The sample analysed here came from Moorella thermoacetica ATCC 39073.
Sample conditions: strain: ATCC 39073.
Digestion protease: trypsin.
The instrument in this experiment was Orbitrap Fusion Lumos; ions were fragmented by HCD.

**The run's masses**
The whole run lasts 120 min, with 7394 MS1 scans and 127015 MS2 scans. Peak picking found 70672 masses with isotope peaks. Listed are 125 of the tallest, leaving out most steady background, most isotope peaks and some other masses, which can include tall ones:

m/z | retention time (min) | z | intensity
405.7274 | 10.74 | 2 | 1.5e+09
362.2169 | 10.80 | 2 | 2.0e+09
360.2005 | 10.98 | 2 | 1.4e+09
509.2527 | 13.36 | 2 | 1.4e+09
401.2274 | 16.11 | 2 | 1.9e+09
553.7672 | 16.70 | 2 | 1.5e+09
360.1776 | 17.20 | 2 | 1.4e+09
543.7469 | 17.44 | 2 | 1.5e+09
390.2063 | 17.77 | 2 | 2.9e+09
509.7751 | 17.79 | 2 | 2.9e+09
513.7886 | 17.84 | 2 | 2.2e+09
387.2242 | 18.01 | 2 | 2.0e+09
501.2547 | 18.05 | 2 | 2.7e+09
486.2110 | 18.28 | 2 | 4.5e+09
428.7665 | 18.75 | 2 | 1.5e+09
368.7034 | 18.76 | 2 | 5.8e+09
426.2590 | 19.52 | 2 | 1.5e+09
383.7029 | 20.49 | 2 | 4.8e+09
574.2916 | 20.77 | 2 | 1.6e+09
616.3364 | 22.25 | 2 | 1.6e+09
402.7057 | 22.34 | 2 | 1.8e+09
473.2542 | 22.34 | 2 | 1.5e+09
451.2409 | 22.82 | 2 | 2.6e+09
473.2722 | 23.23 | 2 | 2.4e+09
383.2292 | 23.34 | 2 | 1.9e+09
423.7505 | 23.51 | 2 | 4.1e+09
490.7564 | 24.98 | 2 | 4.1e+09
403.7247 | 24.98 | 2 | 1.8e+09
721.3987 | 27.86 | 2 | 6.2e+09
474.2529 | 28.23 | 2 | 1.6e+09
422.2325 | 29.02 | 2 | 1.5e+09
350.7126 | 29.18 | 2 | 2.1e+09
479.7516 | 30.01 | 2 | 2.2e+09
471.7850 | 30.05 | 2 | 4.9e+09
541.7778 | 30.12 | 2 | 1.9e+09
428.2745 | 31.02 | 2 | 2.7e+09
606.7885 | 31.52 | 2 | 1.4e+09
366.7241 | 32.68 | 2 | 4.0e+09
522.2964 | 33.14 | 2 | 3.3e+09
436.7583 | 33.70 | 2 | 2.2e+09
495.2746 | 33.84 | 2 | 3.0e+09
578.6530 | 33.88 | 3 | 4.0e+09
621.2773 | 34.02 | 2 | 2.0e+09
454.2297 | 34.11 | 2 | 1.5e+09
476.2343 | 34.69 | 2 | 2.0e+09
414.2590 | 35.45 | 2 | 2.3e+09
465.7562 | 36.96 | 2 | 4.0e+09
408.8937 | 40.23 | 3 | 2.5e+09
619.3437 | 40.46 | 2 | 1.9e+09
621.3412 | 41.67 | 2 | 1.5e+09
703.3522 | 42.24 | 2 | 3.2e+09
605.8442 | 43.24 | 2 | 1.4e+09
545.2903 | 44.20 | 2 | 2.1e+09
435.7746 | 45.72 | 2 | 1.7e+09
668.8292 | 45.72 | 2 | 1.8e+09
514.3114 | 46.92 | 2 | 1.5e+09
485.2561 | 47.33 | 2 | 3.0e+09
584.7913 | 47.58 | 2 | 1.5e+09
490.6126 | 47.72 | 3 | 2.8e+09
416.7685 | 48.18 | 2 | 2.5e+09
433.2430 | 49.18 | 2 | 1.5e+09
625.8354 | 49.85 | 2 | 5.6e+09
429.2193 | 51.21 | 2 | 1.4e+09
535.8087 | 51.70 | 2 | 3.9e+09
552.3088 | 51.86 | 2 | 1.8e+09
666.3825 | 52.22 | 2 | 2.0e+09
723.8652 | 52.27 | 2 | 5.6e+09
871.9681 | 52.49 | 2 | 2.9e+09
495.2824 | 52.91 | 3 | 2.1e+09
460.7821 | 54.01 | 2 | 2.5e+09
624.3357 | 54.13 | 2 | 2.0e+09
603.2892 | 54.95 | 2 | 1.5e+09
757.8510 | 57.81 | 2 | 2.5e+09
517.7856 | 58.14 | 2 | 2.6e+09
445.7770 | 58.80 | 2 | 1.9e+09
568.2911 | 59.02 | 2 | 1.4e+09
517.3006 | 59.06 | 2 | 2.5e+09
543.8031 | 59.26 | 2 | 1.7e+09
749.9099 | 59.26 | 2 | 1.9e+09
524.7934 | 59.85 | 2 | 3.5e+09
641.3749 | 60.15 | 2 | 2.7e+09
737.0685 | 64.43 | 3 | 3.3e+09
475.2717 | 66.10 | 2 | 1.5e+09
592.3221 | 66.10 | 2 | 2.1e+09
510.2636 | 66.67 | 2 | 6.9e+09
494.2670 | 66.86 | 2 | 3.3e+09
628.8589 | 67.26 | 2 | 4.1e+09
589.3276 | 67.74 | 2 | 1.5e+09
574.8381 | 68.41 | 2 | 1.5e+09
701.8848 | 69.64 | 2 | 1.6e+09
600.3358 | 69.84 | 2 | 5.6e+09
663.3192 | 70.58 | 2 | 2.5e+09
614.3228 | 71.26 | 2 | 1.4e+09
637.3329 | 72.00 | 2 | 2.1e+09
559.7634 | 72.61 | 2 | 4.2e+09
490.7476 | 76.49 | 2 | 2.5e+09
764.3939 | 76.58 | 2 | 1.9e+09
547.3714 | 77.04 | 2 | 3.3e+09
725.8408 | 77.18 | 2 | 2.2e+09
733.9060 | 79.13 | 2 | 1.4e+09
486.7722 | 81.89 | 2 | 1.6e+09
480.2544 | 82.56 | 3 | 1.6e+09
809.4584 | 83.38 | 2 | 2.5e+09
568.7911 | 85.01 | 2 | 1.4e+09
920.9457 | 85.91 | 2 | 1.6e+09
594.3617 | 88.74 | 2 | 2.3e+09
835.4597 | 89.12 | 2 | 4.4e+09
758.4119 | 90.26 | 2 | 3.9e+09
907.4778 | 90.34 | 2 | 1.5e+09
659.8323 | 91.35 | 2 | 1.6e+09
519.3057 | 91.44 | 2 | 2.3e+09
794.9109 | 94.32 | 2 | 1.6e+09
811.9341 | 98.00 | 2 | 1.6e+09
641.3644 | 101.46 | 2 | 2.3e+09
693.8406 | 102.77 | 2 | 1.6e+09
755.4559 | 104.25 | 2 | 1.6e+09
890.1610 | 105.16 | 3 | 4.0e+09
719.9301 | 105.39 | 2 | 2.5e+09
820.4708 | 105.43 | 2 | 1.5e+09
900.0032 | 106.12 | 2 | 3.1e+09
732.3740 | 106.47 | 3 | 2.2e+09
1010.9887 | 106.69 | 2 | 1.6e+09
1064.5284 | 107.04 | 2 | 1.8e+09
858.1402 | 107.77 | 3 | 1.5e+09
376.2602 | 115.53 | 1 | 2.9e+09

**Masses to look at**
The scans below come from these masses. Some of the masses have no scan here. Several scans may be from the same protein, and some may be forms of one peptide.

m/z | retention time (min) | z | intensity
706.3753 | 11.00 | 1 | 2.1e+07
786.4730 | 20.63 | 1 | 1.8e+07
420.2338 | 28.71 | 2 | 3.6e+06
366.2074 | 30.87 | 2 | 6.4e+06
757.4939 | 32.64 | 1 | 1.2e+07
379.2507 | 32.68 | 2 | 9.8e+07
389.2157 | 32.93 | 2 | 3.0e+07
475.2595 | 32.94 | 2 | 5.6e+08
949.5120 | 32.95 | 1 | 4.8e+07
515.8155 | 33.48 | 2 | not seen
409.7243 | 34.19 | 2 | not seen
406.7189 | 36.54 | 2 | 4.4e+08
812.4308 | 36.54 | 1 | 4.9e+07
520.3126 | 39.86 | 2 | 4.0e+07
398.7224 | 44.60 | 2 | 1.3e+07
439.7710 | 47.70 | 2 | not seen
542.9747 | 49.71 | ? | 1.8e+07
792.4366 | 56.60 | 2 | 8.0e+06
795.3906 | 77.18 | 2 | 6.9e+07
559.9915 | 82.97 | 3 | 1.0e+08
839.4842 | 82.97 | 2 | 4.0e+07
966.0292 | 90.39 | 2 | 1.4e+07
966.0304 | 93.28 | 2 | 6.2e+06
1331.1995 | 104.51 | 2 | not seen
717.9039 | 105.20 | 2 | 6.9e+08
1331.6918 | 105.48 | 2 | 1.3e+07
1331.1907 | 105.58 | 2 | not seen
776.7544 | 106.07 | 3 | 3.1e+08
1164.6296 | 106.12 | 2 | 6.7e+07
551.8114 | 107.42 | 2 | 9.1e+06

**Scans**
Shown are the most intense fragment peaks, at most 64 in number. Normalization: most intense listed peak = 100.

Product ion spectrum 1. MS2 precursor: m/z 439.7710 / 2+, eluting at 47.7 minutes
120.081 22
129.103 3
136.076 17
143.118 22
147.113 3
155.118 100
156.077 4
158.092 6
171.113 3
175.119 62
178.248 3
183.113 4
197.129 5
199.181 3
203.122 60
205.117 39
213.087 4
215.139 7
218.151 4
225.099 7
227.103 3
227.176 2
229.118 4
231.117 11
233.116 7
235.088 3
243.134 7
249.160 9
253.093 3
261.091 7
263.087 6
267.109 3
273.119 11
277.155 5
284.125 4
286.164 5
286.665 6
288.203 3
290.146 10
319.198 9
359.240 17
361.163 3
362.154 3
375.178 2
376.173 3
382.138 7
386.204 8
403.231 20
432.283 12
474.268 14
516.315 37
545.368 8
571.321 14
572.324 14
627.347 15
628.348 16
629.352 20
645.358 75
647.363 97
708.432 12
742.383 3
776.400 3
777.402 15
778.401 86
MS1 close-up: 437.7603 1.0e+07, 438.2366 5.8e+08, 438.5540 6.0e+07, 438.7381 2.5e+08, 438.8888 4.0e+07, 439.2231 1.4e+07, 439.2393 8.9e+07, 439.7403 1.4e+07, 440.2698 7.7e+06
Peptide call: GLYIITAK
Probability: 85%
Source protein: High molecular weight rubredoxin (hrb, Q9FDN6)
Matched peaks: 147.113 [y1], 218.151 [y2], 319.198 [y3], 432.283 [y4], 545.368 [y5], 708.432 [y6], 171.113 [b2], 129.103 [y1-H2O], 143.118 [a2], 136.076 [imm Y]

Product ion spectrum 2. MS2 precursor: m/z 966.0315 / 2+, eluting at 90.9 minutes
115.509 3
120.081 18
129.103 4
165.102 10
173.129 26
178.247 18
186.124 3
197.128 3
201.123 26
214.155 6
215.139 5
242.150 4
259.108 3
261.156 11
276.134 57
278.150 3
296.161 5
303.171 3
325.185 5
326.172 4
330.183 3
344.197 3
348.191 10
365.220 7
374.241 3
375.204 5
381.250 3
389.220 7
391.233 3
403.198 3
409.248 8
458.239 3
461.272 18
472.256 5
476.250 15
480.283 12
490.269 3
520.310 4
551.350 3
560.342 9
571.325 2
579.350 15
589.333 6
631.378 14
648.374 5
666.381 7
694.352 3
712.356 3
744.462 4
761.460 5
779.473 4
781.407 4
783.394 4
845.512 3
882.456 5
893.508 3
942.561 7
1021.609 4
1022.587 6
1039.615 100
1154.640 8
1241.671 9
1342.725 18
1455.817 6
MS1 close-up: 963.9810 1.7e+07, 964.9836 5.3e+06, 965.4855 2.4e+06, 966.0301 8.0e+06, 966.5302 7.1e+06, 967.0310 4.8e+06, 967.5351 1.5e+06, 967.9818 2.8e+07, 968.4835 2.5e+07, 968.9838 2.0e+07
Peptide call: TVFQITSDPPTIAVSINK
Probability: 99%
Source protein: High molecular weight rubredoxin (hrb, Q9FDN6)
Matched peaks: 261.156 [y2], 374.241 [y3], 461.272 [y4], 560.342 [y5], 631.378 [y6], 744.462 [y7], 845.512 [y8], 942.561 [y9], 1039.615 [y10], 520.310 [y10^2], 1154.640 [y11], 1241.671 [y12], 1342.725 [y13], 1455.817 [y14], 201.123 [b2], 348.191 [b3], 476.250 [b4], 589.333 [b5], 129.103 [y1-H2O], 1021.609 [y10-H2O], 1022.587 [y10-NH3], 330.183 [b3-H2O], 458.239 [b4-H2O], 571.325 [b5-H2O], 173.129 [a2], 197.128 [internal IT-H2O], 214.155 [internal QI-CO], 215.139 [internal IT], 242.150 [internal QI], 276.134 [internal FQ], 278.150 [internal PPT-H2O], 296.161 [internal PPT], 375.204 [internal VFQ], 389.220 [internal FQI], 480.283 [internal PPTIA], 490.269 [internal FQIT], 579.350 [internal PPTIAV], 120.081 [imm F]

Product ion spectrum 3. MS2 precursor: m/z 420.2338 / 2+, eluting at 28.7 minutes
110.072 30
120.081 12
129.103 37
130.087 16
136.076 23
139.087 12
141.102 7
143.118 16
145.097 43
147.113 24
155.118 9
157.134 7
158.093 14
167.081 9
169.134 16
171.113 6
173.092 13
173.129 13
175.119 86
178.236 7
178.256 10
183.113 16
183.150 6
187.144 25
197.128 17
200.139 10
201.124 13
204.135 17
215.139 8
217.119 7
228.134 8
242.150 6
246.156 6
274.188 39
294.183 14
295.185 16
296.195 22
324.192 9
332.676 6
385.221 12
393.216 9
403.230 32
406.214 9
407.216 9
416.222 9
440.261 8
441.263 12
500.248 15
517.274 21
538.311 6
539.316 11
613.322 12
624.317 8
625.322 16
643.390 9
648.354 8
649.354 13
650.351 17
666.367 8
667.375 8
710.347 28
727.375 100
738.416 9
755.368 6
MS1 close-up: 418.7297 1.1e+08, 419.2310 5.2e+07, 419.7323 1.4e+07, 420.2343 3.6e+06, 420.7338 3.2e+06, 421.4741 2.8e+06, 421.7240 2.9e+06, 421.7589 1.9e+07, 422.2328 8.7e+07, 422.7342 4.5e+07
Peptide call: no confident match

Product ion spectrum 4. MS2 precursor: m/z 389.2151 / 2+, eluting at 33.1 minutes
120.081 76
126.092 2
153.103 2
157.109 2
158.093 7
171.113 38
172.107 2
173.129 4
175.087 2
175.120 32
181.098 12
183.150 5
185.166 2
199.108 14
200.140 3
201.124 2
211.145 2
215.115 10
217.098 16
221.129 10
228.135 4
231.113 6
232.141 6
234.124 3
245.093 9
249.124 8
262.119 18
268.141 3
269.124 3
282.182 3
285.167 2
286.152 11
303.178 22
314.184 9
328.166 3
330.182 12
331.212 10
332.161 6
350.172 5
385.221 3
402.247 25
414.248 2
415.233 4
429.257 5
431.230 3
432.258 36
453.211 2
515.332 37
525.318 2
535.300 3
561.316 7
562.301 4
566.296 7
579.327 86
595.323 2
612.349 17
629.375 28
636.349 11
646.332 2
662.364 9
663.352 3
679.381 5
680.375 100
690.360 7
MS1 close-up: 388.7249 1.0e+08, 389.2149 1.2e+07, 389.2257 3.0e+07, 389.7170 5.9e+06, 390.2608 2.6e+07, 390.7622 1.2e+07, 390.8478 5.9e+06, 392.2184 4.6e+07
Peptide call: PTFTVGR
Probability: 99%
Source protein: High molecular weight rubredoxin (hrb, Q9FDN6)
Matched peaks: 175.120 [y1], 232.141 [y2], 331.212 [y3], 432.258 [y4], 579.327 [y5], 680.375 [y6], 199.108 [b2], 157.109 [y1-H2O], 158.093 [y1-NH3], 215.115 [y2-NH3], 314.184 [y3-NH3], 414.248 [y4-H2O], 415.233 [y4-NH3], 561.316 [y5-H2O], 562.301 [y5-NH3], 662.364 [y6-H2O], 663.352 [y6-NH3], 181.098 [b2-H2O], 328.166 [b3-H2O], 171.113 [a2], 173.129 [internal TV-CO], 201.124 [internal TV], 221.129 [internal TF-CO], 231.113 [internal TF-H2O], 249.124 [internal TF], 332.161 [internal TFT-H2O], 350.172 [internal TFT], 120.081 [imm F]

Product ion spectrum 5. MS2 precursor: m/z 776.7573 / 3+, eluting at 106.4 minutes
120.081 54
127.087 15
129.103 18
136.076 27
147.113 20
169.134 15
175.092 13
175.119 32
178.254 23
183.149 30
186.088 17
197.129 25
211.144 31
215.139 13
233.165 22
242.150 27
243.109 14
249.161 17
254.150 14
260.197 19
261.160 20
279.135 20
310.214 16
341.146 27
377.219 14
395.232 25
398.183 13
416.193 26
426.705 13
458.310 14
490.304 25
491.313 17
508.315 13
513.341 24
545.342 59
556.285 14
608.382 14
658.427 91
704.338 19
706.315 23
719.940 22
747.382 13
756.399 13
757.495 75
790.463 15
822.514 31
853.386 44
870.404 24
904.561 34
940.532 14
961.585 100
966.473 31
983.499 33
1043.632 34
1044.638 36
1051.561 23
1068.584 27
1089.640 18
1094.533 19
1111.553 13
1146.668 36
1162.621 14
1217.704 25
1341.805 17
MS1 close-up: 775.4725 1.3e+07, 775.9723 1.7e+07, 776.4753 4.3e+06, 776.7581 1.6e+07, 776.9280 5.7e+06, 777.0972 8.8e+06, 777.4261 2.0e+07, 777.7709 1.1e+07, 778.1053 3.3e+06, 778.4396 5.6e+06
Peptide call: QNLTHEFIQAGQGFVISVLAR
Probability: 99%
Source protein: High molecular weight rubredoxin (hrb, Q9FDN6)
Matched peaks: 175.119 [y1], 458.310 [y4], 545.342 [y5], 658.427 [y6], 757.495 [y7], 904.561 [y8], 961.585 [y9], 1089.640 [y10], 1146.668 [y11], 1217.704 [y12], 243.109 [b2], 983.499 [b8], 1111.553 [b9], 556.285 [b9^2], 706.315 [b6-NH3], 853.386 [b7-NH3], 426.705 [b7-H2O^2], 966.473 [b8-NH3], 1094.533 [b9-NH3], 704.338 [b13-NH3^2], 186.088 [internal GQ], 197.129 [internal LT-H2O], 215.139 [internal LT], 233.165 [internal FI-CO], 242.150 [internal IQ], 261.160 [internal FI], 120.081 [imm F]

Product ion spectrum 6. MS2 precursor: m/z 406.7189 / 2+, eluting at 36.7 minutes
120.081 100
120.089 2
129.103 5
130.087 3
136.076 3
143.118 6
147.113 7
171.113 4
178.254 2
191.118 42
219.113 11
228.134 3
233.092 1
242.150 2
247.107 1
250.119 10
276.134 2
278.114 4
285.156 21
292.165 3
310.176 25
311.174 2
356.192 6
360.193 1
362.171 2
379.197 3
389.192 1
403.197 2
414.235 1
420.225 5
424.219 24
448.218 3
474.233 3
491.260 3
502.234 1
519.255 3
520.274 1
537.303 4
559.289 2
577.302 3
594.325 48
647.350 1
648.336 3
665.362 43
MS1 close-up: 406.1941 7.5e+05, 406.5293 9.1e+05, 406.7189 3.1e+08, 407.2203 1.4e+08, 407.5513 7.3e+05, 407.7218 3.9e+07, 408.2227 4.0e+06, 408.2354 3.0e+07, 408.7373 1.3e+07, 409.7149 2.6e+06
Peptide call: FAGINYK
Probability: 99%
Source protein: High molecular weight rubredoxin (hrb, Q9FDN6)
Matched peaks: 147.113 [y1], 310.176 [y2], 424.219 [y3], 537.303 [y4], 594.325 [y5], 665.362 [y6], 219.113 [b2], 276.134 [b3], 129.103 [y1-H2O], 130.087 [y1-NH3], 292.165 [y2-H2O], 520.274 [y4-NH3], 577.302 [y5-NH3], 648.336 [y6-NH3], 191.118 [a2], 143.118 [internal GI-CO], 171.113 [internal GI], 228.134 [internal IN], 242.150 [internal AGI], 250.119 [internal NY-CO], 278.114 [internal NY], 285.156 [internal GIN], 356.192 [internal AGIN], 448.218 [internal GINY], 120.081 [imm F], 136.076 [imm Y]

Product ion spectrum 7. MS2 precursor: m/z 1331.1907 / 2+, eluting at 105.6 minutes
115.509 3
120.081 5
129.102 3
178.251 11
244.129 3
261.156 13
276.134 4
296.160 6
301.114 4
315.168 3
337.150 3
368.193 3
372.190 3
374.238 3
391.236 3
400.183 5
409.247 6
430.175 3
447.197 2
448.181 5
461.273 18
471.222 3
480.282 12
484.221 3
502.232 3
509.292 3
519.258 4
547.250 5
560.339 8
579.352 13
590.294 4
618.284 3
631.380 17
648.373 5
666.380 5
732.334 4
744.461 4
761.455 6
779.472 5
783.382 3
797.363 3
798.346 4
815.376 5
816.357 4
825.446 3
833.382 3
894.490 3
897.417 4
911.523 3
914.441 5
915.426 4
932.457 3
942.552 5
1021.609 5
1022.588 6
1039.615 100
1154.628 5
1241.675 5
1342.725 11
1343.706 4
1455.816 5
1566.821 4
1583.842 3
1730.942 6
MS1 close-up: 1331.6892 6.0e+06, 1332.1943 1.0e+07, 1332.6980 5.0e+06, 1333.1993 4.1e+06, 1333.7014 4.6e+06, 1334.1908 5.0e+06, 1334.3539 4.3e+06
Compared with scan 2, this peptide measures about 730.32 Da heavier. Shared peaks include that scan's y6, y7, y9, y10, y11, y12, y13 and y14.
Peptide call: FNGQVANTVFQITSDPPTIAVSINK
Probability: 90%
Source protein: High molecular weight rubredoxin (hrb, Q9FDN6)
Matched peaks: 261.156 [y2], 374.238 [y3], 461.273 [y4], 560.339 [y5], 631.380 [y6], 744.461 [y7], 942.552 [y9], 1039.615 [y10], 1154.628 [y11], 1241.675 [y12], 1342.725 [y13], 1455.816 [y14], 1583.842 [y15], 1730.942 [y16], 447.197 [b4], 129.102 [y1-H2O], 244.129 [y2-NH3], 1021.609 [y10-H2O], 1022.588 [y10-NH3], 1566.821 [y15-NH3], 430.175 [b4-NH3], 815.376 [b8-NH3], 914.441 [b9-NH3], 276.134 [internal FQ], 296.160 [internal PPT], 315.168 [internal NTV], 409.247 [internal PPTI], 480.282 [internal PPTIA], 579.352 [internal PPTIAV], 120.081 [imm F]

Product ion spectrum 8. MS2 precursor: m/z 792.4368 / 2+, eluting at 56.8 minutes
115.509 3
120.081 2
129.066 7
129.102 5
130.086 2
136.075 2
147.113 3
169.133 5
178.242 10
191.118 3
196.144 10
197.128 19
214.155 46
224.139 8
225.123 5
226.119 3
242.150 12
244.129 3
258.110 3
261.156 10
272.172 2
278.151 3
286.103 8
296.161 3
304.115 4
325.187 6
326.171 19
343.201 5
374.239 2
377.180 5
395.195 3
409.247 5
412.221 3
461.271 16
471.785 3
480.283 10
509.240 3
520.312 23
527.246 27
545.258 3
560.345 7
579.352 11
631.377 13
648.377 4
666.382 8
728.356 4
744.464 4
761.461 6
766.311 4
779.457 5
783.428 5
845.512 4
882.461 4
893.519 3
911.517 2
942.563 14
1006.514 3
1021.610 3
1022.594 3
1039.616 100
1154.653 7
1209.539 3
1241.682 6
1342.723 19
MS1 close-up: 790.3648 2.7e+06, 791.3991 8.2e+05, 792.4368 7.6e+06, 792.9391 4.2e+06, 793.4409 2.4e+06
Against scan 2, this peptide measures about 347.19 Da lighter. Recurring here: that scan's y7, y8, y9, y10, y10^2, y11, y12 and y13. Shifted by that mass: scan 2's b5 to 242.150 (b2 here).
Peptide call: QITSDPPTIAVSINK
Probability: 99%
Source protein: High molecular weight rubredoxin (hrb, Q9FDN6)
Matched peaks: 147.113 [y1], 261.156 [y2], 374.239 [y3], 461.271 [y4], 560.345 [y5], 631.377 [y6], 744.464 [y7], 845.512 [y8], 942.563 [y9], 471.785 [y9^2], 1039.616 [y10], 520.312 [y10^2], 1154.653 [y11], 1241.682 [y12], 1342.723 [y13], 242.150 [b2], 343.201 [b3], 545.258 [b5], 129.102 [y1-H2O], 130.086 [y1-NH3], 244.129 [y2-NH3], 1021.610 [y10-H2O], 1022.594 [y10-NH3], 224.139 [b2-H2O], 225.123 [b2-NH3], 325.187 [b3-H2O], 326.171 [b3-NH3], 412.221 [b4-H2O], 527.246 [b5-H2O], 1006.514 [b10-H2O], 214.155 [a2], 783.428 [prec-H2O^2], 278.151 [internal PPT-H2O], 286.103 [internal TSD-H2O], 296.161 [internal PPT], 304.115 [internal TSD], 409.247 [internal PPTI], 480.283 [internal PPTIA], 579.352 [internal PPTIAV]

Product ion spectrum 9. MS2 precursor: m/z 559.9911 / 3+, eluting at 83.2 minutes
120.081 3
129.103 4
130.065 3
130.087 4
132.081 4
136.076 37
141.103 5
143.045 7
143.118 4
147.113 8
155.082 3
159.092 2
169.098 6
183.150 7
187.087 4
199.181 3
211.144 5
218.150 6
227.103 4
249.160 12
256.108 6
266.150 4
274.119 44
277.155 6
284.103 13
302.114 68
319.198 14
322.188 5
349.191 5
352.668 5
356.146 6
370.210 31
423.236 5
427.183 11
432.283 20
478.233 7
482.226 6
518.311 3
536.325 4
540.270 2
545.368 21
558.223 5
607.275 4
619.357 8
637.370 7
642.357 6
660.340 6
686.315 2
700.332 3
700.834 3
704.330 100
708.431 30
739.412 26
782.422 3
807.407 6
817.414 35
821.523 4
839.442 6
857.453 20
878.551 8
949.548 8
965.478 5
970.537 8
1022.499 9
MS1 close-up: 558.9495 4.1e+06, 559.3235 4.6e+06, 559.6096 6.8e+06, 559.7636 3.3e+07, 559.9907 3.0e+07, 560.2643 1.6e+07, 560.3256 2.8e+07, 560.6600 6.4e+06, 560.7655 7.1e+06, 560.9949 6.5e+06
Compared with scan 1, this peptide measures about 799.42 Da heavier. Recurring here: that scan's y1, y2, y3, y4, y5 and y6. Shifted by that mass: scan 1's b2 to 970.537 (b9 here).
Peptide call: ALHTLTYGLYIITAK
Probability: 99%
Source protein: High molecular weight rubredoxin (hrb, Q9FDN6)
Matched peaks: 147.113 [y1], 218.150 [y2], 319.198 [y3], 432.283 [y4], 545.368 [y5], 708.431 [y6], 322.188 [b3], 423.236 [b4], 536.325 [b5], 637.370 [b6], 857.453 [b8], 970.537 [b9], 129.103 [y1-H2O], 130.087 [y1-NH3], 518.311 [b5-H2O], 619.357 [b6-H2O], 782.422 [b7-H2O], 839.442 [b8-H2O], 136.076 [imm Y]
Another precursor seems to contribute: DWLPEEAMK (2+, m/z 559.76): 302.114 [b2], 349.191 [y3], 478.233 [y4], 607.275 [y5], 704.330 [y6], 817.414 [y7]

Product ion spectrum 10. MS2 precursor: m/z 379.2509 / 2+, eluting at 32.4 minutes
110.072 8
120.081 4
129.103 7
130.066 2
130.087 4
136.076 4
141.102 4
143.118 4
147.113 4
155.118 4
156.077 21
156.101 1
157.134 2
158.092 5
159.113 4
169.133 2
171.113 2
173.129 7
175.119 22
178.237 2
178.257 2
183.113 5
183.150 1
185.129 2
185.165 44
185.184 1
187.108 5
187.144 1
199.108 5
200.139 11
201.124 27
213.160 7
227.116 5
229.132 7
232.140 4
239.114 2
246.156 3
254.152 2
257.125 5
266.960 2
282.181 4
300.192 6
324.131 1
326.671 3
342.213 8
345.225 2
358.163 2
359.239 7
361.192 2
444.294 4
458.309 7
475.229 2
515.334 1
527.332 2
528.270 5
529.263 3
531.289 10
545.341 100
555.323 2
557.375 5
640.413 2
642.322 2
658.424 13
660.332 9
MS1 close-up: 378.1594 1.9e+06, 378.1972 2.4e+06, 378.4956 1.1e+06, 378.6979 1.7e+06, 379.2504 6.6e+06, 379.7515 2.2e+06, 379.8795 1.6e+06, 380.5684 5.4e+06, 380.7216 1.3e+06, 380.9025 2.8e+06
Relative to scan 5, the neutral mass is about 1570.76 Da lighter. The peaks in common include scan 5's y1, y4, y5 and y6.
Peptide call: VISVLAR
Probability: 95%
Source protein: High molecular weight rubredoxin (hrb, Q9FDN6)
Matched peaks: 175.119 [y1], 246.156 [y2], 359.239 [y3], 458.309 [y4], 545.341 [y5], 658.424 [y6], 213.160 [b2], 300.192 [b3], 158.092 [y1-NH3], 229.132 [y2-NH3], 342.213 [y3-NH3], 527.332 [y5-H2O], 640.413 [y6-H2O], 282.181 [b3-H2O], 185.165 [a2], 157.134 [internal LA-CO], 159.113 [internal SV-CO], 173.129 [internal IS-CO], 183.113 [internal IS-H2O], 185.129 [internal LA], 187.108 [internal SV], 201.124 [internal IS]

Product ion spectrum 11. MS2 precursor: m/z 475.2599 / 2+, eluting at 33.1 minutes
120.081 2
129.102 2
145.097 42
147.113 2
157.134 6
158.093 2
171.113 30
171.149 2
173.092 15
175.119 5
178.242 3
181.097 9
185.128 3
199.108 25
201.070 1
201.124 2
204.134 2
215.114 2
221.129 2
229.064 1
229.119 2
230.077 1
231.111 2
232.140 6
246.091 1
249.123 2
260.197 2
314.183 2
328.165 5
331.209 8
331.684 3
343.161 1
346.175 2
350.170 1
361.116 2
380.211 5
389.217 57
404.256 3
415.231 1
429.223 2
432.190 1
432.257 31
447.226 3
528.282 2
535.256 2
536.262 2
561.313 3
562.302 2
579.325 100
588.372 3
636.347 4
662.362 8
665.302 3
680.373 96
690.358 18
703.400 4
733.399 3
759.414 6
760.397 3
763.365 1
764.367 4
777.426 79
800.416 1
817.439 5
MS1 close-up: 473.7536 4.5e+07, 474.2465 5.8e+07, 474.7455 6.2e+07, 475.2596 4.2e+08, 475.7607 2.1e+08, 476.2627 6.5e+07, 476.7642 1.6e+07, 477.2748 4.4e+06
Compared with scan 4, the neutral mass is about 172.09 Da heavier. The two peak together, so the shorter may have broken off the longer in the ion source. Recurring here: scan 4's y1, y2, y3, y4, y5 and y6.
Peptide call: TAPTFTVGR
Probability: 99%
Source protein: High molecular weight rubredoxin (hrb, Q9FDN6)
Matched peaks: 175.119 [y1], 232.140 [y2], 331.209 [y3], 432.257 [y4], 579.325 [y5], 680.373 [y6], 777.426 [y7], 389.217 [y7^2], 173.092 [b2], 158.093 [y1-NH3], 215.114 [y2-NH3], 314.183 [y3-NH3], 415.231 [y4-NH3], 561.313 [y5-H2O], 562.302 [y5-NH3], 662.362 [y6-H2O], 331.684 [y6-H2O^2], 759.414 [y7-H2O], 760.397 [y7-NH3], 380.211 [y7-H2O^2], 145.097 [a2], 171.113 [internal PT-CO], 181.097 [internal PT-H2O], 199.108 [internal PT], 201.124 [internal TV], 221.129 [internal TF-CO], 231.111 [internal TF-H2O], 249.123 [internal TF], 328.165 [internal PTF-H2O], 346.175 [internal PTF], 350.170 [internal TFT], 447.226 [internal PTFT], 120.081 [imm F]

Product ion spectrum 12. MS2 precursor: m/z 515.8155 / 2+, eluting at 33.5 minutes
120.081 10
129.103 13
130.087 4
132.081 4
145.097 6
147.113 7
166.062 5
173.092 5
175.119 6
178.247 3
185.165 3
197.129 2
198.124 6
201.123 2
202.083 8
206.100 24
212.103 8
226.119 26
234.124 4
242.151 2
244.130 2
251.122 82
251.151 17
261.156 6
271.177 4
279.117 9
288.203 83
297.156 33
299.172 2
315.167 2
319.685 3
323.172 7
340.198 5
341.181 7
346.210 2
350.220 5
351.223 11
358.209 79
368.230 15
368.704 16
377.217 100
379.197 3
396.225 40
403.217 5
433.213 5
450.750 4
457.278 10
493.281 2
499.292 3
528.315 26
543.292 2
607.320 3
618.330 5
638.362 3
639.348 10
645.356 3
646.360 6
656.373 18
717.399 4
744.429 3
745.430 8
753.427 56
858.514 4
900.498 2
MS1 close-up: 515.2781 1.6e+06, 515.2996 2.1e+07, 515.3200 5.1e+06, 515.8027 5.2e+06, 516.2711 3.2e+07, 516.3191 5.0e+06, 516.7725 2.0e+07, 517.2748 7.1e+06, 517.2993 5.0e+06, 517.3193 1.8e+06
Peptide call: none found
Several fragments fit a peptide of similar m/z: MFPQAVPNK (2+, m/z 516.27): 147.113 [y1], 261.156 [y2], 279.117 [b2], 358.209 [y3], 457.278 [y4], 528.315 [y5], 656.373 [y6], 753.427 [y7], 900.498 [y8]

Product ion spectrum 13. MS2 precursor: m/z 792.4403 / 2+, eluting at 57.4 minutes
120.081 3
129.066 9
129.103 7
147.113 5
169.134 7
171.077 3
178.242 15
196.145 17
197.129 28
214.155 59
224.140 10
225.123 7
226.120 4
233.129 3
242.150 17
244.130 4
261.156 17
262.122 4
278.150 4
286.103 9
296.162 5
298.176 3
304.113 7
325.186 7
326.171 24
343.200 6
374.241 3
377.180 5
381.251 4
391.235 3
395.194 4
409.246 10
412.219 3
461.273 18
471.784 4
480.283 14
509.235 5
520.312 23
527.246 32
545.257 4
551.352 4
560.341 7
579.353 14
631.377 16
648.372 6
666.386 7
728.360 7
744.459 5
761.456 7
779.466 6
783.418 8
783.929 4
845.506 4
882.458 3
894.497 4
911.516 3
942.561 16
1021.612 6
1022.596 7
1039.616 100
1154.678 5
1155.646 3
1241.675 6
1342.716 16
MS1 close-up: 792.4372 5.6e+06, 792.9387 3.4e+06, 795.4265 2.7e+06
The same precursor as scan 8. Shared peaks include that scan's y7, y8, y9, y9^2, y10, y10^2, y12 and y13.
Peptide call: QITSDPPTIAVSINK
Probability: 99%
Source protein: High molecular weight rubredoxin (hrb, Q9FDN6)
Matched peaks: 147.113 [y1], 261.156 [y2], 374.241 [y3], 461.273 [y4], 560.341 [y5], 631.377 [y6], 744.459 [y7], 845.506 [y8], 942.561 [y9], 471.784 [y9^2], 1039.616 [y10], 520.312 [y10^2], 1241.675 [y12], 1342.716 [y13], 242.150 [b2], 343.200 [b3], 545.257 [b5], 129.103 [y1-H2O], 244.130 [y2-NH3], 1021.612 [y10-H2O], 1022.596 [y10-NH3], 224.140 [b2-H2O], 225.123 [b2-NH3], 325.186 [b3-H2O], 326.171 [b3-NH3], 412.219 [b4-H2O], 527.246 [b5-H2O], 214.155 [a2], 783.929 [prec-NH3^2], 278.150 [internal PPT-H2O], 286.103 [internal TSD-H2O], 296.162 [internal PPT], 304.113 [internal TSD], 409.246 [internal PPTI], 480.283 [internal PPTIA], 579.353 [internal PPTIAV]

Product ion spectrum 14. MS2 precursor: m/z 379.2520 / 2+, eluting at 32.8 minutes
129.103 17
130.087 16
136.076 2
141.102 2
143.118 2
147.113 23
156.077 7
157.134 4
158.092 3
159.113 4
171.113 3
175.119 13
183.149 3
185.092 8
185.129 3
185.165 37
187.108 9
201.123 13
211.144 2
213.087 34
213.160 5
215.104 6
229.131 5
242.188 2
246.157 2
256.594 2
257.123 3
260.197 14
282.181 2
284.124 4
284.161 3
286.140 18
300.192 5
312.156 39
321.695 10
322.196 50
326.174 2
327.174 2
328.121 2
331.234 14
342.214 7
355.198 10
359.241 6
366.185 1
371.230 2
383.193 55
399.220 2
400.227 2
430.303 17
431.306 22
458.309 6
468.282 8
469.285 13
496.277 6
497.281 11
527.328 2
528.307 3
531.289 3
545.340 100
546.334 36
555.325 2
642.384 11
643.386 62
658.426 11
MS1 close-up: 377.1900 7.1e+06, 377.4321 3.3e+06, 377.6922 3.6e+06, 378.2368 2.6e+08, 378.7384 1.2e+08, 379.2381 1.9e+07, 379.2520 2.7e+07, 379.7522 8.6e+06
Same precursor as scan 10 and at about the same time. Recurring here: that scan's b2, b3, y1, y2, y3, y4, y5 and y6.
Peptide call: VISVLAR
Probability: 95%
Source protein: High molecular weight rubredoxin (hrb, Q9FDN6)
Matched peaks: 175.119 [y1], 246.157 [y2], 359.241 [y3], 458.309 [y4], 545.340 [y5], 658.426 [y6], 213.160 [b2], 300.192 [b3], 158.092 [y1-NH3], 229.131 [y2-NH3], 342.214 [y3-NH3], 527.328 [y5-H2O], 282.181 [b3-H2O], 185.165 [a2], 371.230 [internal SVLA]
Another precursor seems to contribute: IPDVAIK (2+, m/z 378.24): 147.113 [y1], 211.144 [b2], 260.197 [y2], 331.234 [y3], 430.303 [y4], 496.277 [b5], 642.384 [y6]

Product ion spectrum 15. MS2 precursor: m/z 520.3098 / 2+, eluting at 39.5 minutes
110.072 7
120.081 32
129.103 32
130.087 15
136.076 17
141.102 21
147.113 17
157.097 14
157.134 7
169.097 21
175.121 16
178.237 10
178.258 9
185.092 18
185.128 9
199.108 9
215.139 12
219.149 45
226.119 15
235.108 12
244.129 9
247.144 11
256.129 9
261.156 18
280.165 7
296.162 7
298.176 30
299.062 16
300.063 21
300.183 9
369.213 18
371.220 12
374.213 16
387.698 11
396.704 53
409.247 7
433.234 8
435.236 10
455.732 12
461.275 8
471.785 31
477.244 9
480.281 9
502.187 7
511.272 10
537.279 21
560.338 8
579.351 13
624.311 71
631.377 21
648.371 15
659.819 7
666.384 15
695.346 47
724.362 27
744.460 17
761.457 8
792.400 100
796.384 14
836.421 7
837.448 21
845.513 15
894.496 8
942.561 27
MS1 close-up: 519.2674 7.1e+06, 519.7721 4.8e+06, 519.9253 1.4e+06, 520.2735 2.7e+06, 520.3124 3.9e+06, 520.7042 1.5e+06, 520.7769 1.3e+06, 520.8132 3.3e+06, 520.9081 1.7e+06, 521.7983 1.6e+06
Compared with scan 8, this peptide measures about 544.25 Da lighter. Shared peaks include that scan's y2, y4, y5, y6, y7, y8, y9 and y9^2.
Peptide call: PPTIAVSINK
Probability: 99%
Source protein: High molecular weight rubredoxin (hrb, Q9FDN6)
Matched peaks: 147.113 [y1], 261.156 [y2], 461.275 [y4], 560.338 [y5], 631.377 [y6], 744.460 [y7], 845.513 [y8], 942.561 [y9], 471.785 [y9^2], 296.162 [b3], 409.247 [b4], 480.281 [b5], 579.351 [b6], 666.384 [b7], 129.103 [y1-H2O], 130.087 [y1-NH3], 244.129 [y2-NH3], 648.371 [b7-H2O], 761.457 [b8-H2O]

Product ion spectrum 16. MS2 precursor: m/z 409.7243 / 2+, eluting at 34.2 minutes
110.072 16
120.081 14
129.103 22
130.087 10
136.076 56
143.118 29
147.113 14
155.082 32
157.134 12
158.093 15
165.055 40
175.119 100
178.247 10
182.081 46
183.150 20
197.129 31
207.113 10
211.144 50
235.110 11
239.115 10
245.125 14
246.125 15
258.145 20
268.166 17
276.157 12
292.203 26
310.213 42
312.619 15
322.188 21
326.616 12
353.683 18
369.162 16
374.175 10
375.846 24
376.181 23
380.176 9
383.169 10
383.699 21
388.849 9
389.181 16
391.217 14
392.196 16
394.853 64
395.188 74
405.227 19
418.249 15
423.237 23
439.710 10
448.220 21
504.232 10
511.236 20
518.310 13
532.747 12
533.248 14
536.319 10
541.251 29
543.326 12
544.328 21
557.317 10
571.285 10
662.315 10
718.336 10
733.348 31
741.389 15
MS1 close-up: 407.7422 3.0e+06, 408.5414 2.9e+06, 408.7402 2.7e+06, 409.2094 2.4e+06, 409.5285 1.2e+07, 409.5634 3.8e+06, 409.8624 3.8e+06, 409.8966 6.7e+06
Peptide call: ALHTLTY
Probability: 40%
Alternatives: ALHTITY, probability 10%
Source protein: High molecular weight rubredoxin (hrb, Q9FDN6), if the peptide is right
Matched peaks for the first candidate: 182.081 [y1], 322.188 [b3], 423.237 [b4], 536.319 [b5], 405.227 [b4-H2O], 518.310 [b5-H2O], 157.134 [a2], 110.072 [imm H], 136.076 [imm Y]

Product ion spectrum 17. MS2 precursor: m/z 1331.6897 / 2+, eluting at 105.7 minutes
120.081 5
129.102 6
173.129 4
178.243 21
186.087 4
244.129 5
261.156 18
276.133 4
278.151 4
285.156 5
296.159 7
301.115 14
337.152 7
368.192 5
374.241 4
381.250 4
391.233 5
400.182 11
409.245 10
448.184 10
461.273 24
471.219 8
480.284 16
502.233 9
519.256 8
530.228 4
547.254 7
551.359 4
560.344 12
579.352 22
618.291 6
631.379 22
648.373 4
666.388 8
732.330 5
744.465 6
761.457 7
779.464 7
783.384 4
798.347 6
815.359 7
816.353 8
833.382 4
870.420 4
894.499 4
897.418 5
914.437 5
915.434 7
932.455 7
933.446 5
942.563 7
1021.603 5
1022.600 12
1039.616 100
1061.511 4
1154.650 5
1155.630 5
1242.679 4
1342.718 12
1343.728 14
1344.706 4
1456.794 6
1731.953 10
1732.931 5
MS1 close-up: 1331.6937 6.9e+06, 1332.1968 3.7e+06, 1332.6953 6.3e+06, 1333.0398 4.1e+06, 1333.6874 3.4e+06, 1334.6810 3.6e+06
Against scan 7, the neutral mass is about 1.00 Da heavier. Shared peaks include that scan's y4, y5, y6, y7, y9, y10, y11 and y13. Shifted by that mass: scan 7's b4 to 448.184.
Peptide call: FN[Deamidated]GQVANTVFQITSDPPTIAVSINK
Probability: 95%
Source protein: High molecular weight rubredoxin (hrb, Q9FDN6)
Matched peaks: 261.156 [y2], 374.241 [y3], 461.273 [y4], 560.344 [y5], 631.379 [y6], 744.465 [y7], 942.563 [y9], 1039.616 [y10], 1154.650 [y11], 1342.718 [y13], 448.184 [b4], 547.254 [b5], 618.291 [b6], 732.330 [b7], 833.382 [b8], 932.455 [b9], 129.102 [y1-H2O], 244.129 [y2-NH3], 1021.603 [y10-H2O], 1022.600 [y10-NH3], 530.228 [b5-NH3], 816.353 [b8-NH3], 914.437 [b9-H2O], 915.434 [b9-NH3], 1061.511 [b10-H2O], 519.256 [a5], 186.087 [internal GQ], 276.133 [internal FQ], 285.156 [internal GQV], 301.115 [internal N[Deamidated]GQ], 400.182 [internal N[Deamidated]GQV], 409.245 [internal PPTI], 480.284 [internal PPTIA], 579.352 [internal PPTIAV], 120.081 [imm F], 1343.728 [y13 iso1]

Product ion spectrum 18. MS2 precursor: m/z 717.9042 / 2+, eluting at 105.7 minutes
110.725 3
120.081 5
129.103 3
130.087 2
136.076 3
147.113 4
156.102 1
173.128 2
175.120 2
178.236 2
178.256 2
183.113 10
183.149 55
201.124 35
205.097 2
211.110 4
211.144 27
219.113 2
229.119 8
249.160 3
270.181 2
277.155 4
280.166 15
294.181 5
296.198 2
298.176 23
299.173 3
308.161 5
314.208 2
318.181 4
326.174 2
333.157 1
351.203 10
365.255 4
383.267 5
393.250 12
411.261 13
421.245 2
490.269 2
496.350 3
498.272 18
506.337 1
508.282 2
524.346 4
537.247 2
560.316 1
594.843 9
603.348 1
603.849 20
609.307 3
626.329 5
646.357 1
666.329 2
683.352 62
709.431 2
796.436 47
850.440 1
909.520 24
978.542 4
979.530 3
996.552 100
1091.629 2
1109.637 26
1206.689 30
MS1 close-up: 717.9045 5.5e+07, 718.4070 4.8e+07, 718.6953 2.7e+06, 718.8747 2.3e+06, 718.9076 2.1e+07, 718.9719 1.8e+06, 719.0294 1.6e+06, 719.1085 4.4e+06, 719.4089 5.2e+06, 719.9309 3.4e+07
Peptide call: EVPLSLIGQFGFK
Probability: 99%
Source protein: High molecular weight rubredoxin (hrb, Q9FDN6)
Matched peaks: 147.113 [y1], 294.181 [y2], 351.203 [y3], 498.272 [y4], 626.329 [y5], 683.352 [y6], 796.436 [y7], 909.520 [y8], 996.552 [y9], 1109.637 [y10], 1206.689 [y11], 603.849 [y11^2], 229.119 [b2], 326.174 [b3], 129.103 [y1-H2O], 130.087 [y1-NH3], 277.155 [y2-NH3], 609.307 [y5-NH3], 666.329 [y6-NH3], 978.542 [y9-H2O], 979.530 [y9-NH3], 490.269 [y9-NH3^2], 1091.629 [y10-H2O], 594.843 [y11-H2O^2], 211.110 [b2-H2O], 308.161 [b3-H2O], 421.245 [b4-H2O], 508.282 [b5-H2O], 201.124 [a2], 298.176 [a3], 183.149 [internal PL-CO], 205.097 [internal FG], 211.144 [internal PL], 296.198 [internal LSL-H2O], 299.173 [internal IGQ], 314.208 [internal LSL], 333.157 [internal GQF], 411.261 [internal PLSL], 524.346 [internal PLSLI], 120.081 [imm F]

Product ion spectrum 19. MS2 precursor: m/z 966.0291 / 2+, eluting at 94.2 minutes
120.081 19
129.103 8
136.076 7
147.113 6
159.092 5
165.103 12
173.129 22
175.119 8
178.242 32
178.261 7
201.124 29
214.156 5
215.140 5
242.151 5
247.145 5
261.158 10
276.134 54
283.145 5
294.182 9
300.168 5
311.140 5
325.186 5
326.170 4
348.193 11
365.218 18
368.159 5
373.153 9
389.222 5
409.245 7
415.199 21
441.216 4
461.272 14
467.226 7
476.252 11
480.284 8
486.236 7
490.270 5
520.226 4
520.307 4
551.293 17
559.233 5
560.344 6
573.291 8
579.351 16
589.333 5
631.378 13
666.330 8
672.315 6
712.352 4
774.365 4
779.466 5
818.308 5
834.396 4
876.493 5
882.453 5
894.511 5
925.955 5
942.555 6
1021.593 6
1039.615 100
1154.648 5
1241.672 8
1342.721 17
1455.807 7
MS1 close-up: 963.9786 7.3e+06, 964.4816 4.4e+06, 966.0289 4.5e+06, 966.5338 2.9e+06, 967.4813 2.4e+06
Same precursor as scan 2, but 3 min later. Recurring here: that scan's y6, y9, y10, y10^2, y11, y12, y13 and y14.
Peptide call: TVFQITSDPPTIAVSINK
Probability: 99%
Source protein: High molecular weight rubredoxin (hrb, Q9FDN6)
Matched peaks: 147.113 [y1], 261.158 [y2], 461.272 [y4], 560.344 [y5], 631.378 [y6], 942.555 [y9], 1039.615 [y10], 520.307 [y10^2], 1154.648 [y11], 1241.672 [y12], 1342.721 [y13], 1455.807 [y14], 201.124 [b2], 348.193 [b3], 476.252 [b4], 589.333 [b5], 129.103 [y1-H2O], 1021.593 [y10-H2O], 173.129 [a2], 214.156 [internal QI-CO], 215.140 [internal IT], 242.151 [internal QI], 247.145 [internal VF], 276.134 [internal FQ], 389.222 [internal FQI], 409.245 [internal PPTI], 480.284 [internal PPTIA], 490.270 [internal FQIT], 579.351 [internal PPTIAV], 120.081 [imm F]

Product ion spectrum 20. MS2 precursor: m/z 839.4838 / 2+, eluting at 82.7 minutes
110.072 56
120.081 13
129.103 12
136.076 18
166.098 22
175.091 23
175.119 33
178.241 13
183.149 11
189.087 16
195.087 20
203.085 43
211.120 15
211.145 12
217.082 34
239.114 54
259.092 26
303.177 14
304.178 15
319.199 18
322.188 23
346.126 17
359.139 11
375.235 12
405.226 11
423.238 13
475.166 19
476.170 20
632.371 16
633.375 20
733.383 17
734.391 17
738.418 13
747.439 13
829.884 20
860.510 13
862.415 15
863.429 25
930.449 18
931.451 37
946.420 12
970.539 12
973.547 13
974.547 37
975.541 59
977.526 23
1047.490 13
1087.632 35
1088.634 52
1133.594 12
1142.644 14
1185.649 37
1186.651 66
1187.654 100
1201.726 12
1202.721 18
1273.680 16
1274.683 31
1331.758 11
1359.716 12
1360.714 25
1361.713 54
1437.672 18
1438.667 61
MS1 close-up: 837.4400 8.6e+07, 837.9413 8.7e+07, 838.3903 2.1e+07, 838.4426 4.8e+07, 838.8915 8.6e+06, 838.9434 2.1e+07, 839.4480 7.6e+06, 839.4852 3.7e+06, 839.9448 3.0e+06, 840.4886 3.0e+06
Same neutral mass as scan 9, in a different charge state and at about the same time. Shared peaks include that scan's b3, b4, b9 and y3.
Peptide call: ALHTLTYGLYIITAK
Probability: 90%
Source protein: High molecular weight rubredoxin (hrb, Q9FDN6)
Matched peaks: 319.199 [y3], 1142.644 [y10], 322.188 [b3], 423.238 [b4], 970.539 [b9], 1133.594 [b10], 129.103 [y1-H2O], 860.510 [y8-H2O], 738.418 [y13-H2O^2], 304.178 [b3-H2O], 405.226 [b4-H2O], 110.072 [imm H], 136.076 [imm Y]
Another precursor seems to contribute: MAISSPLLETSIEGAR (2+, m/z 837.94): 175.119 [y1], 203.085 [b2], 303.177 [y3], 733.383 [y7], 1185.649 [y11], 1359.716 [y13]

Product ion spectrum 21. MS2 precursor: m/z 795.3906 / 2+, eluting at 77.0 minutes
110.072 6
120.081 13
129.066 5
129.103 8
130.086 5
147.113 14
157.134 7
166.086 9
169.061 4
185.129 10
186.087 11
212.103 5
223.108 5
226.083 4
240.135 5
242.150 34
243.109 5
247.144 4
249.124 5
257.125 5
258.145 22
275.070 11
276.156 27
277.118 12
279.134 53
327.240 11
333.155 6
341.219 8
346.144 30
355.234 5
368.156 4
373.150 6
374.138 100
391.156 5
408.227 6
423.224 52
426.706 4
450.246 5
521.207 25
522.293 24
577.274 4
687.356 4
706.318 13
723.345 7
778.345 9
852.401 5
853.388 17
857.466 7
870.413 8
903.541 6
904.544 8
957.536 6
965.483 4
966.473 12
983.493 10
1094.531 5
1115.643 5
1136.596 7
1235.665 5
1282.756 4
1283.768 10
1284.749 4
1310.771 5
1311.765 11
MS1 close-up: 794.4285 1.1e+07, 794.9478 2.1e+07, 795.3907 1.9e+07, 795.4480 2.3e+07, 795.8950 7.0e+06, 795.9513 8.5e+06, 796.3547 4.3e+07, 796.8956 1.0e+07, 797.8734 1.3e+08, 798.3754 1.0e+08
Relative to scan 5, this peptide measures about 738.48 Da lighter. The peaks in common include that scan's b2 and b8. Moved by the same mass: scan 5's y9 to 223.108 (y2 here).
Peptide call: QNLTHEFIQAGQGF
Probability: 90%
Source protein: High molecular weight rubredoxin (hrb, Q9FDN6)
Matched peaks: 166.086 [y1], 223.108 [y2], 243.109 [b2], 723.345 [b6], 870.413 [b7], 983.493 [b8], 333.155 [y3-H2O], 226.083 [b2-NH3], 577.274 [b5-NH3], 706.318 [b6-NH3], 852.401 [b7-H2O], 853.388 [b7-NH3], 426.706 [b7-H2O^2], 965.483 [b8-H2O], 966.473 [b8-NH3], 1094.531 [b9-NH3], 110.072 [imm H], 120.081 [imm F]

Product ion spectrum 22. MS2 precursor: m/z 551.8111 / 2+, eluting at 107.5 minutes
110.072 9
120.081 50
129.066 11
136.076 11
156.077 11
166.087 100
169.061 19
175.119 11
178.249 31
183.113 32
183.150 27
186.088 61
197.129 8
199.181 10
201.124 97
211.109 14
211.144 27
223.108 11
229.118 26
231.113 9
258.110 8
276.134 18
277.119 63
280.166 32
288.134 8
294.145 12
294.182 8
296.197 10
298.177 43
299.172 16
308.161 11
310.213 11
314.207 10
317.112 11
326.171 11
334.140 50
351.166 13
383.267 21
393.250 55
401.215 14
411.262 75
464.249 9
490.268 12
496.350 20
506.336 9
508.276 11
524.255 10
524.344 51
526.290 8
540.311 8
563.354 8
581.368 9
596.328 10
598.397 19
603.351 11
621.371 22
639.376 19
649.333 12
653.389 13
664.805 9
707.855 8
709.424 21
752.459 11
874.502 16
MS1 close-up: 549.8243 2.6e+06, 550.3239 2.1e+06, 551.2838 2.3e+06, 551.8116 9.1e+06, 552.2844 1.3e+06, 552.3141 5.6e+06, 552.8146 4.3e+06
Against scan 18, this peptide measures about 332.19 Da lighter. Shared peaks include scan 18's b2 and b3. Shifted by that mass: that scan's y4 to 166.087 (y1 here), y5 to 294.145 (y2 here), y6 to 351.166 (y3 here), y7 to 464.249 (y4 here), y11 to 874.502 (y8 here).
Peptide call: EVPLSLIGQF
Probability: 99%
Source protein: High molecular weight rubredoxin (hrb, Q9FDN6)
Matched peaks: 166.087 [y1], 294.145 [y2], 351.166 [y3], 464.249 [y4], 874.502 [y8], 229.118 [b2], 326.171 [b3], 526.290 [b5], 639.376 [b6], 752.459 [b7], 276.134 [y2-H2O], 277.119 [y2-NH3], 334.140 [y3-NH3], 211.109 [b2-H2O], 308.161 [b3-H2O], 508.276 [b5-H2O], 201.124 [a2], 298.177 [a3], 183.150 [internal PL-CO], 186.088 [internal GQ], 197.129 [internal VP], 211.144 [internal PL], 296.197 [internal LSL-H2O], 299.172 [internal IGQ], 310.213 [internal VPL], 314.207 [internal LSL], 411.262 [internal PLSL], 524.344 [internal PLSLI], 581.368 [internal PLSLIG], 120.081 [imm F]

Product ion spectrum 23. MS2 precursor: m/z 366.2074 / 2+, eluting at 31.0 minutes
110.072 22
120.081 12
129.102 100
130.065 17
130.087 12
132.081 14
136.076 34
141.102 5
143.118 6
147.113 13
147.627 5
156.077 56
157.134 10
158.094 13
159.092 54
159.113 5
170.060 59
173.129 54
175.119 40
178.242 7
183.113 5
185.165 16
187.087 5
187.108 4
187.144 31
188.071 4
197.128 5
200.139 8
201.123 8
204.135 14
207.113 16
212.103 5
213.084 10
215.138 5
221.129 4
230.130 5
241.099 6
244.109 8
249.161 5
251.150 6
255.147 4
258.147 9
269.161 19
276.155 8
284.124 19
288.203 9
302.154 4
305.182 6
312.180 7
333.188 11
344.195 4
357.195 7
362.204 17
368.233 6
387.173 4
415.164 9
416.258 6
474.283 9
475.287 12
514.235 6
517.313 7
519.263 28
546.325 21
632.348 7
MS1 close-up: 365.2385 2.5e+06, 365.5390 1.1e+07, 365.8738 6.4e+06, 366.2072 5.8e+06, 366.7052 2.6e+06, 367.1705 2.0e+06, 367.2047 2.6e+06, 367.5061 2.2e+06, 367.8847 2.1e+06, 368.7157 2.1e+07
Peptide call: VTDLAGR
Probability: 45%
Source protein: Fe(3+)-citrate-binding protein YfmC (yfmC_2, A0AAC9MUW6, Neomoorella thermoacetica), if the peptide is right
Matched peaks: 175.119 [y1], 416.258 [y4], 632.348 [y6], 201.123 [b2], 158.094 [y1-NH3], 183.113 [b2-H2O], 173.129 [a2], 357.195 [prec-H2O^2]

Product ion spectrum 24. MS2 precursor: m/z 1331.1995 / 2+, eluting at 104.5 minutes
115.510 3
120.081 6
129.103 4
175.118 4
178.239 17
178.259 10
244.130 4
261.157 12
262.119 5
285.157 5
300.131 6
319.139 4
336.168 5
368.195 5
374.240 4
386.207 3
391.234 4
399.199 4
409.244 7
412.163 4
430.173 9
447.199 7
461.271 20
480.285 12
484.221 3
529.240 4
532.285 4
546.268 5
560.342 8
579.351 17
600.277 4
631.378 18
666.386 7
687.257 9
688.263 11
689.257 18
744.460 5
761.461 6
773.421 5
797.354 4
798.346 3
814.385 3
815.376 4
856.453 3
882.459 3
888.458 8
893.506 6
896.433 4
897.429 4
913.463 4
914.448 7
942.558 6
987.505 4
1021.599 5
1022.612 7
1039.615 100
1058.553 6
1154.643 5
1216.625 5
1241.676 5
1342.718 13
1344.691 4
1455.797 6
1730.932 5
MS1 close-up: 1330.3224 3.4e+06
The same precursor as scan 7. The peaks in common include scan 7's y7, y9, y10, y11, y12, y13, y14 and y16.
Peptide call: FNGQVANTVFQITSDPPTIAVSINK
Probability: 99%
Source protein: High molecular weight rubredoxin (hrb, Q9FDN6)
Matched peaks: 261.157 [y2], 374.240 [y3], 461.271 [y4], 560.342 [y5], 631.378 [y6], 744.460 [y7], 942.558 [y9], 1039.615 [y10], 1154.643 [y11], 1241.676 [y12], 1342.718 [y13], 1455.797 [y14], 1730.932 [y16], 262.119 [b2], 319.139 [b3], 447.199 [b4], 546.268 [b5], 129.103 [y1-H2O], 244.130 [y2-NH3], 1021.599 [y10-H2O], 430.173 [b4-NH3], 529.240 [b5-NH3], 600.277 [b6-NH3], 814.385 [b8-H2O], 815.376 [b8-NH3], 913.463 [b9-H2O], 914.448 [b9-NH3], 285.157 [internal GQV], 300.131 [internal NGQ], 399.199 [internal NGQV], 409.244 [internal PPTI], 480.285 [internal PPTIA], 579.351 [internal PPTIAV], 120.081 [imm F]

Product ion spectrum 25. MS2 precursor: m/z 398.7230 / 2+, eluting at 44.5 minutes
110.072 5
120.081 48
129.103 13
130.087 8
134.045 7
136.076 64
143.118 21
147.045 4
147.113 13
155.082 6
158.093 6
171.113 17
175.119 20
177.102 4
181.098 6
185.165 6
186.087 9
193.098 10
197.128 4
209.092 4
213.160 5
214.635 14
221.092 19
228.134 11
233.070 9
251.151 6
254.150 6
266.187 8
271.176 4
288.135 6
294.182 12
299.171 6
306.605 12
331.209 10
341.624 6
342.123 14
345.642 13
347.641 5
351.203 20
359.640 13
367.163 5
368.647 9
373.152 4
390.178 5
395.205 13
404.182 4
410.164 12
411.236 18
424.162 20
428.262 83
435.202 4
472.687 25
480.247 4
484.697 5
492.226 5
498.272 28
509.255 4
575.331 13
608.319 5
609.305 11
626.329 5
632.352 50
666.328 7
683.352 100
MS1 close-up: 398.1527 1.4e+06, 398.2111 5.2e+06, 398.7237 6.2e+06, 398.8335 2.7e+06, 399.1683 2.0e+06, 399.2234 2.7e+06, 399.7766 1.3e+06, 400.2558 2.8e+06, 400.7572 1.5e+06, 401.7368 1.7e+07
Compared with scan 18, the neutral mass is about 638.36 Da lighter. Shared peaks include scan 18's y1, y2, y3, y4, y5 and y6.
Peptide call: IGQFGFK
Probability: 99%
Source protein: High molecular weight rubredoxin (hrb, Q9FDN6)
Matched peaks: 147.113 [y1], 294.182 [y2], 351.203 [y3], 498.272 [y4], 626.329 [y5], 683.352 [y6], 171.113 [b2], 299.171 [b3], 129.103 [y1-H2O], 130.087 [y1-NH3], 609.305 [y5-NH3], 666.328 [y6-NH3], 143.118 [a2], 271.176 [a3], 390.178 [internal GQFG], 120.081 [imm F]

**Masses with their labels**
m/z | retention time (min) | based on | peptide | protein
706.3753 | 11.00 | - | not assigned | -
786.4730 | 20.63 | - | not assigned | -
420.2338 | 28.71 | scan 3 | not assigned | -
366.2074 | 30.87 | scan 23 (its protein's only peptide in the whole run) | VTDLAGR (only a guess) | Fe(3+)-citrate-binding protein YfmC (A0AAC9MUW6), if the peptide is right (rests on one peptide)
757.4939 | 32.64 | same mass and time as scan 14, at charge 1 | VISVLAR | hrb
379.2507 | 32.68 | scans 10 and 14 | VISVLAR | hrb
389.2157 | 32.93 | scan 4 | PTFTVGR | hrb
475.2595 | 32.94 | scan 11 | TAPTFTVGR | hrb
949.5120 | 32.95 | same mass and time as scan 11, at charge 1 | TAPTFTVGR | hrb
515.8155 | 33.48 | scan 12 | not assigned | -
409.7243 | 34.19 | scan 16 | ALHTLTY (only a guess) | hrb, if the peptide is right
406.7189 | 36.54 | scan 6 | FAGINYK | hrb
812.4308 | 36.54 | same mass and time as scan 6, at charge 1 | FAGINYK | hrb
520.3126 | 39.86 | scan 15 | PPTIAVSINK | hrb
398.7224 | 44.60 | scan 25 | IGQFGFK | hrb
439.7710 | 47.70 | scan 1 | GLYIITAK | hrb
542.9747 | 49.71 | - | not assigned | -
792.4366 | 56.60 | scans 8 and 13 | QITSDPPTIAVSINK | hrb
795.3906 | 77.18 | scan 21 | QNLTHEFIQAGQGF | hrb
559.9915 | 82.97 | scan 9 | ALHTLTYGLYIITAK | hrb
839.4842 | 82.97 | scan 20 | ALHTLTYGLYIITAK | hrb
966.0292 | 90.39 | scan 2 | TVFQITSDPPTIAVSINK | hrb
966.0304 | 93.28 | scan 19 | TVFQITSDPPTIAVSINK | hrb
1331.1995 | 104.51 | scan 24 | FNGQVANTVFQITSDPPTIAVSINK | hrb
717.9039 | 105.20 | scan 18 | EVPLSLIGQFGFK | hrb
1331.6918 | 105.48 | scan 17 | FN[Deamidated]GQVANTVFQITSDPPTIAVSINK | hrb
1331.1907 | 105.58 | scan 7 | FNGQVANTVFQITSDPPTIAVSINK | hrb
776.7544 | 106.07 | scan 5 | QNLTHEFIQAGQGFVISVLAR | hrb
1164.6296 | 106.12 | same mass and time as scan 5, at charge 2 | QNLTHEFIQAGQGFVISVLAR | hrb
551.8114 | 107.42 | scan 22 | EVPLSLIGQF | hrb

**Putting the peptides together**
- Scans 1, 2, 4, 5, 6, 7, 8, 9, 10, 11, 13, 14, 15, 17, 18, 19, 20, 21, 22, 24 and 25: 15 peptides of High molecular weight rubredoxin (hrb, Q9FDN6). These scans cover residues 5-19, 24-82, 90-96 and 161-169 of its 229 residues. Scan 16 may belong here too.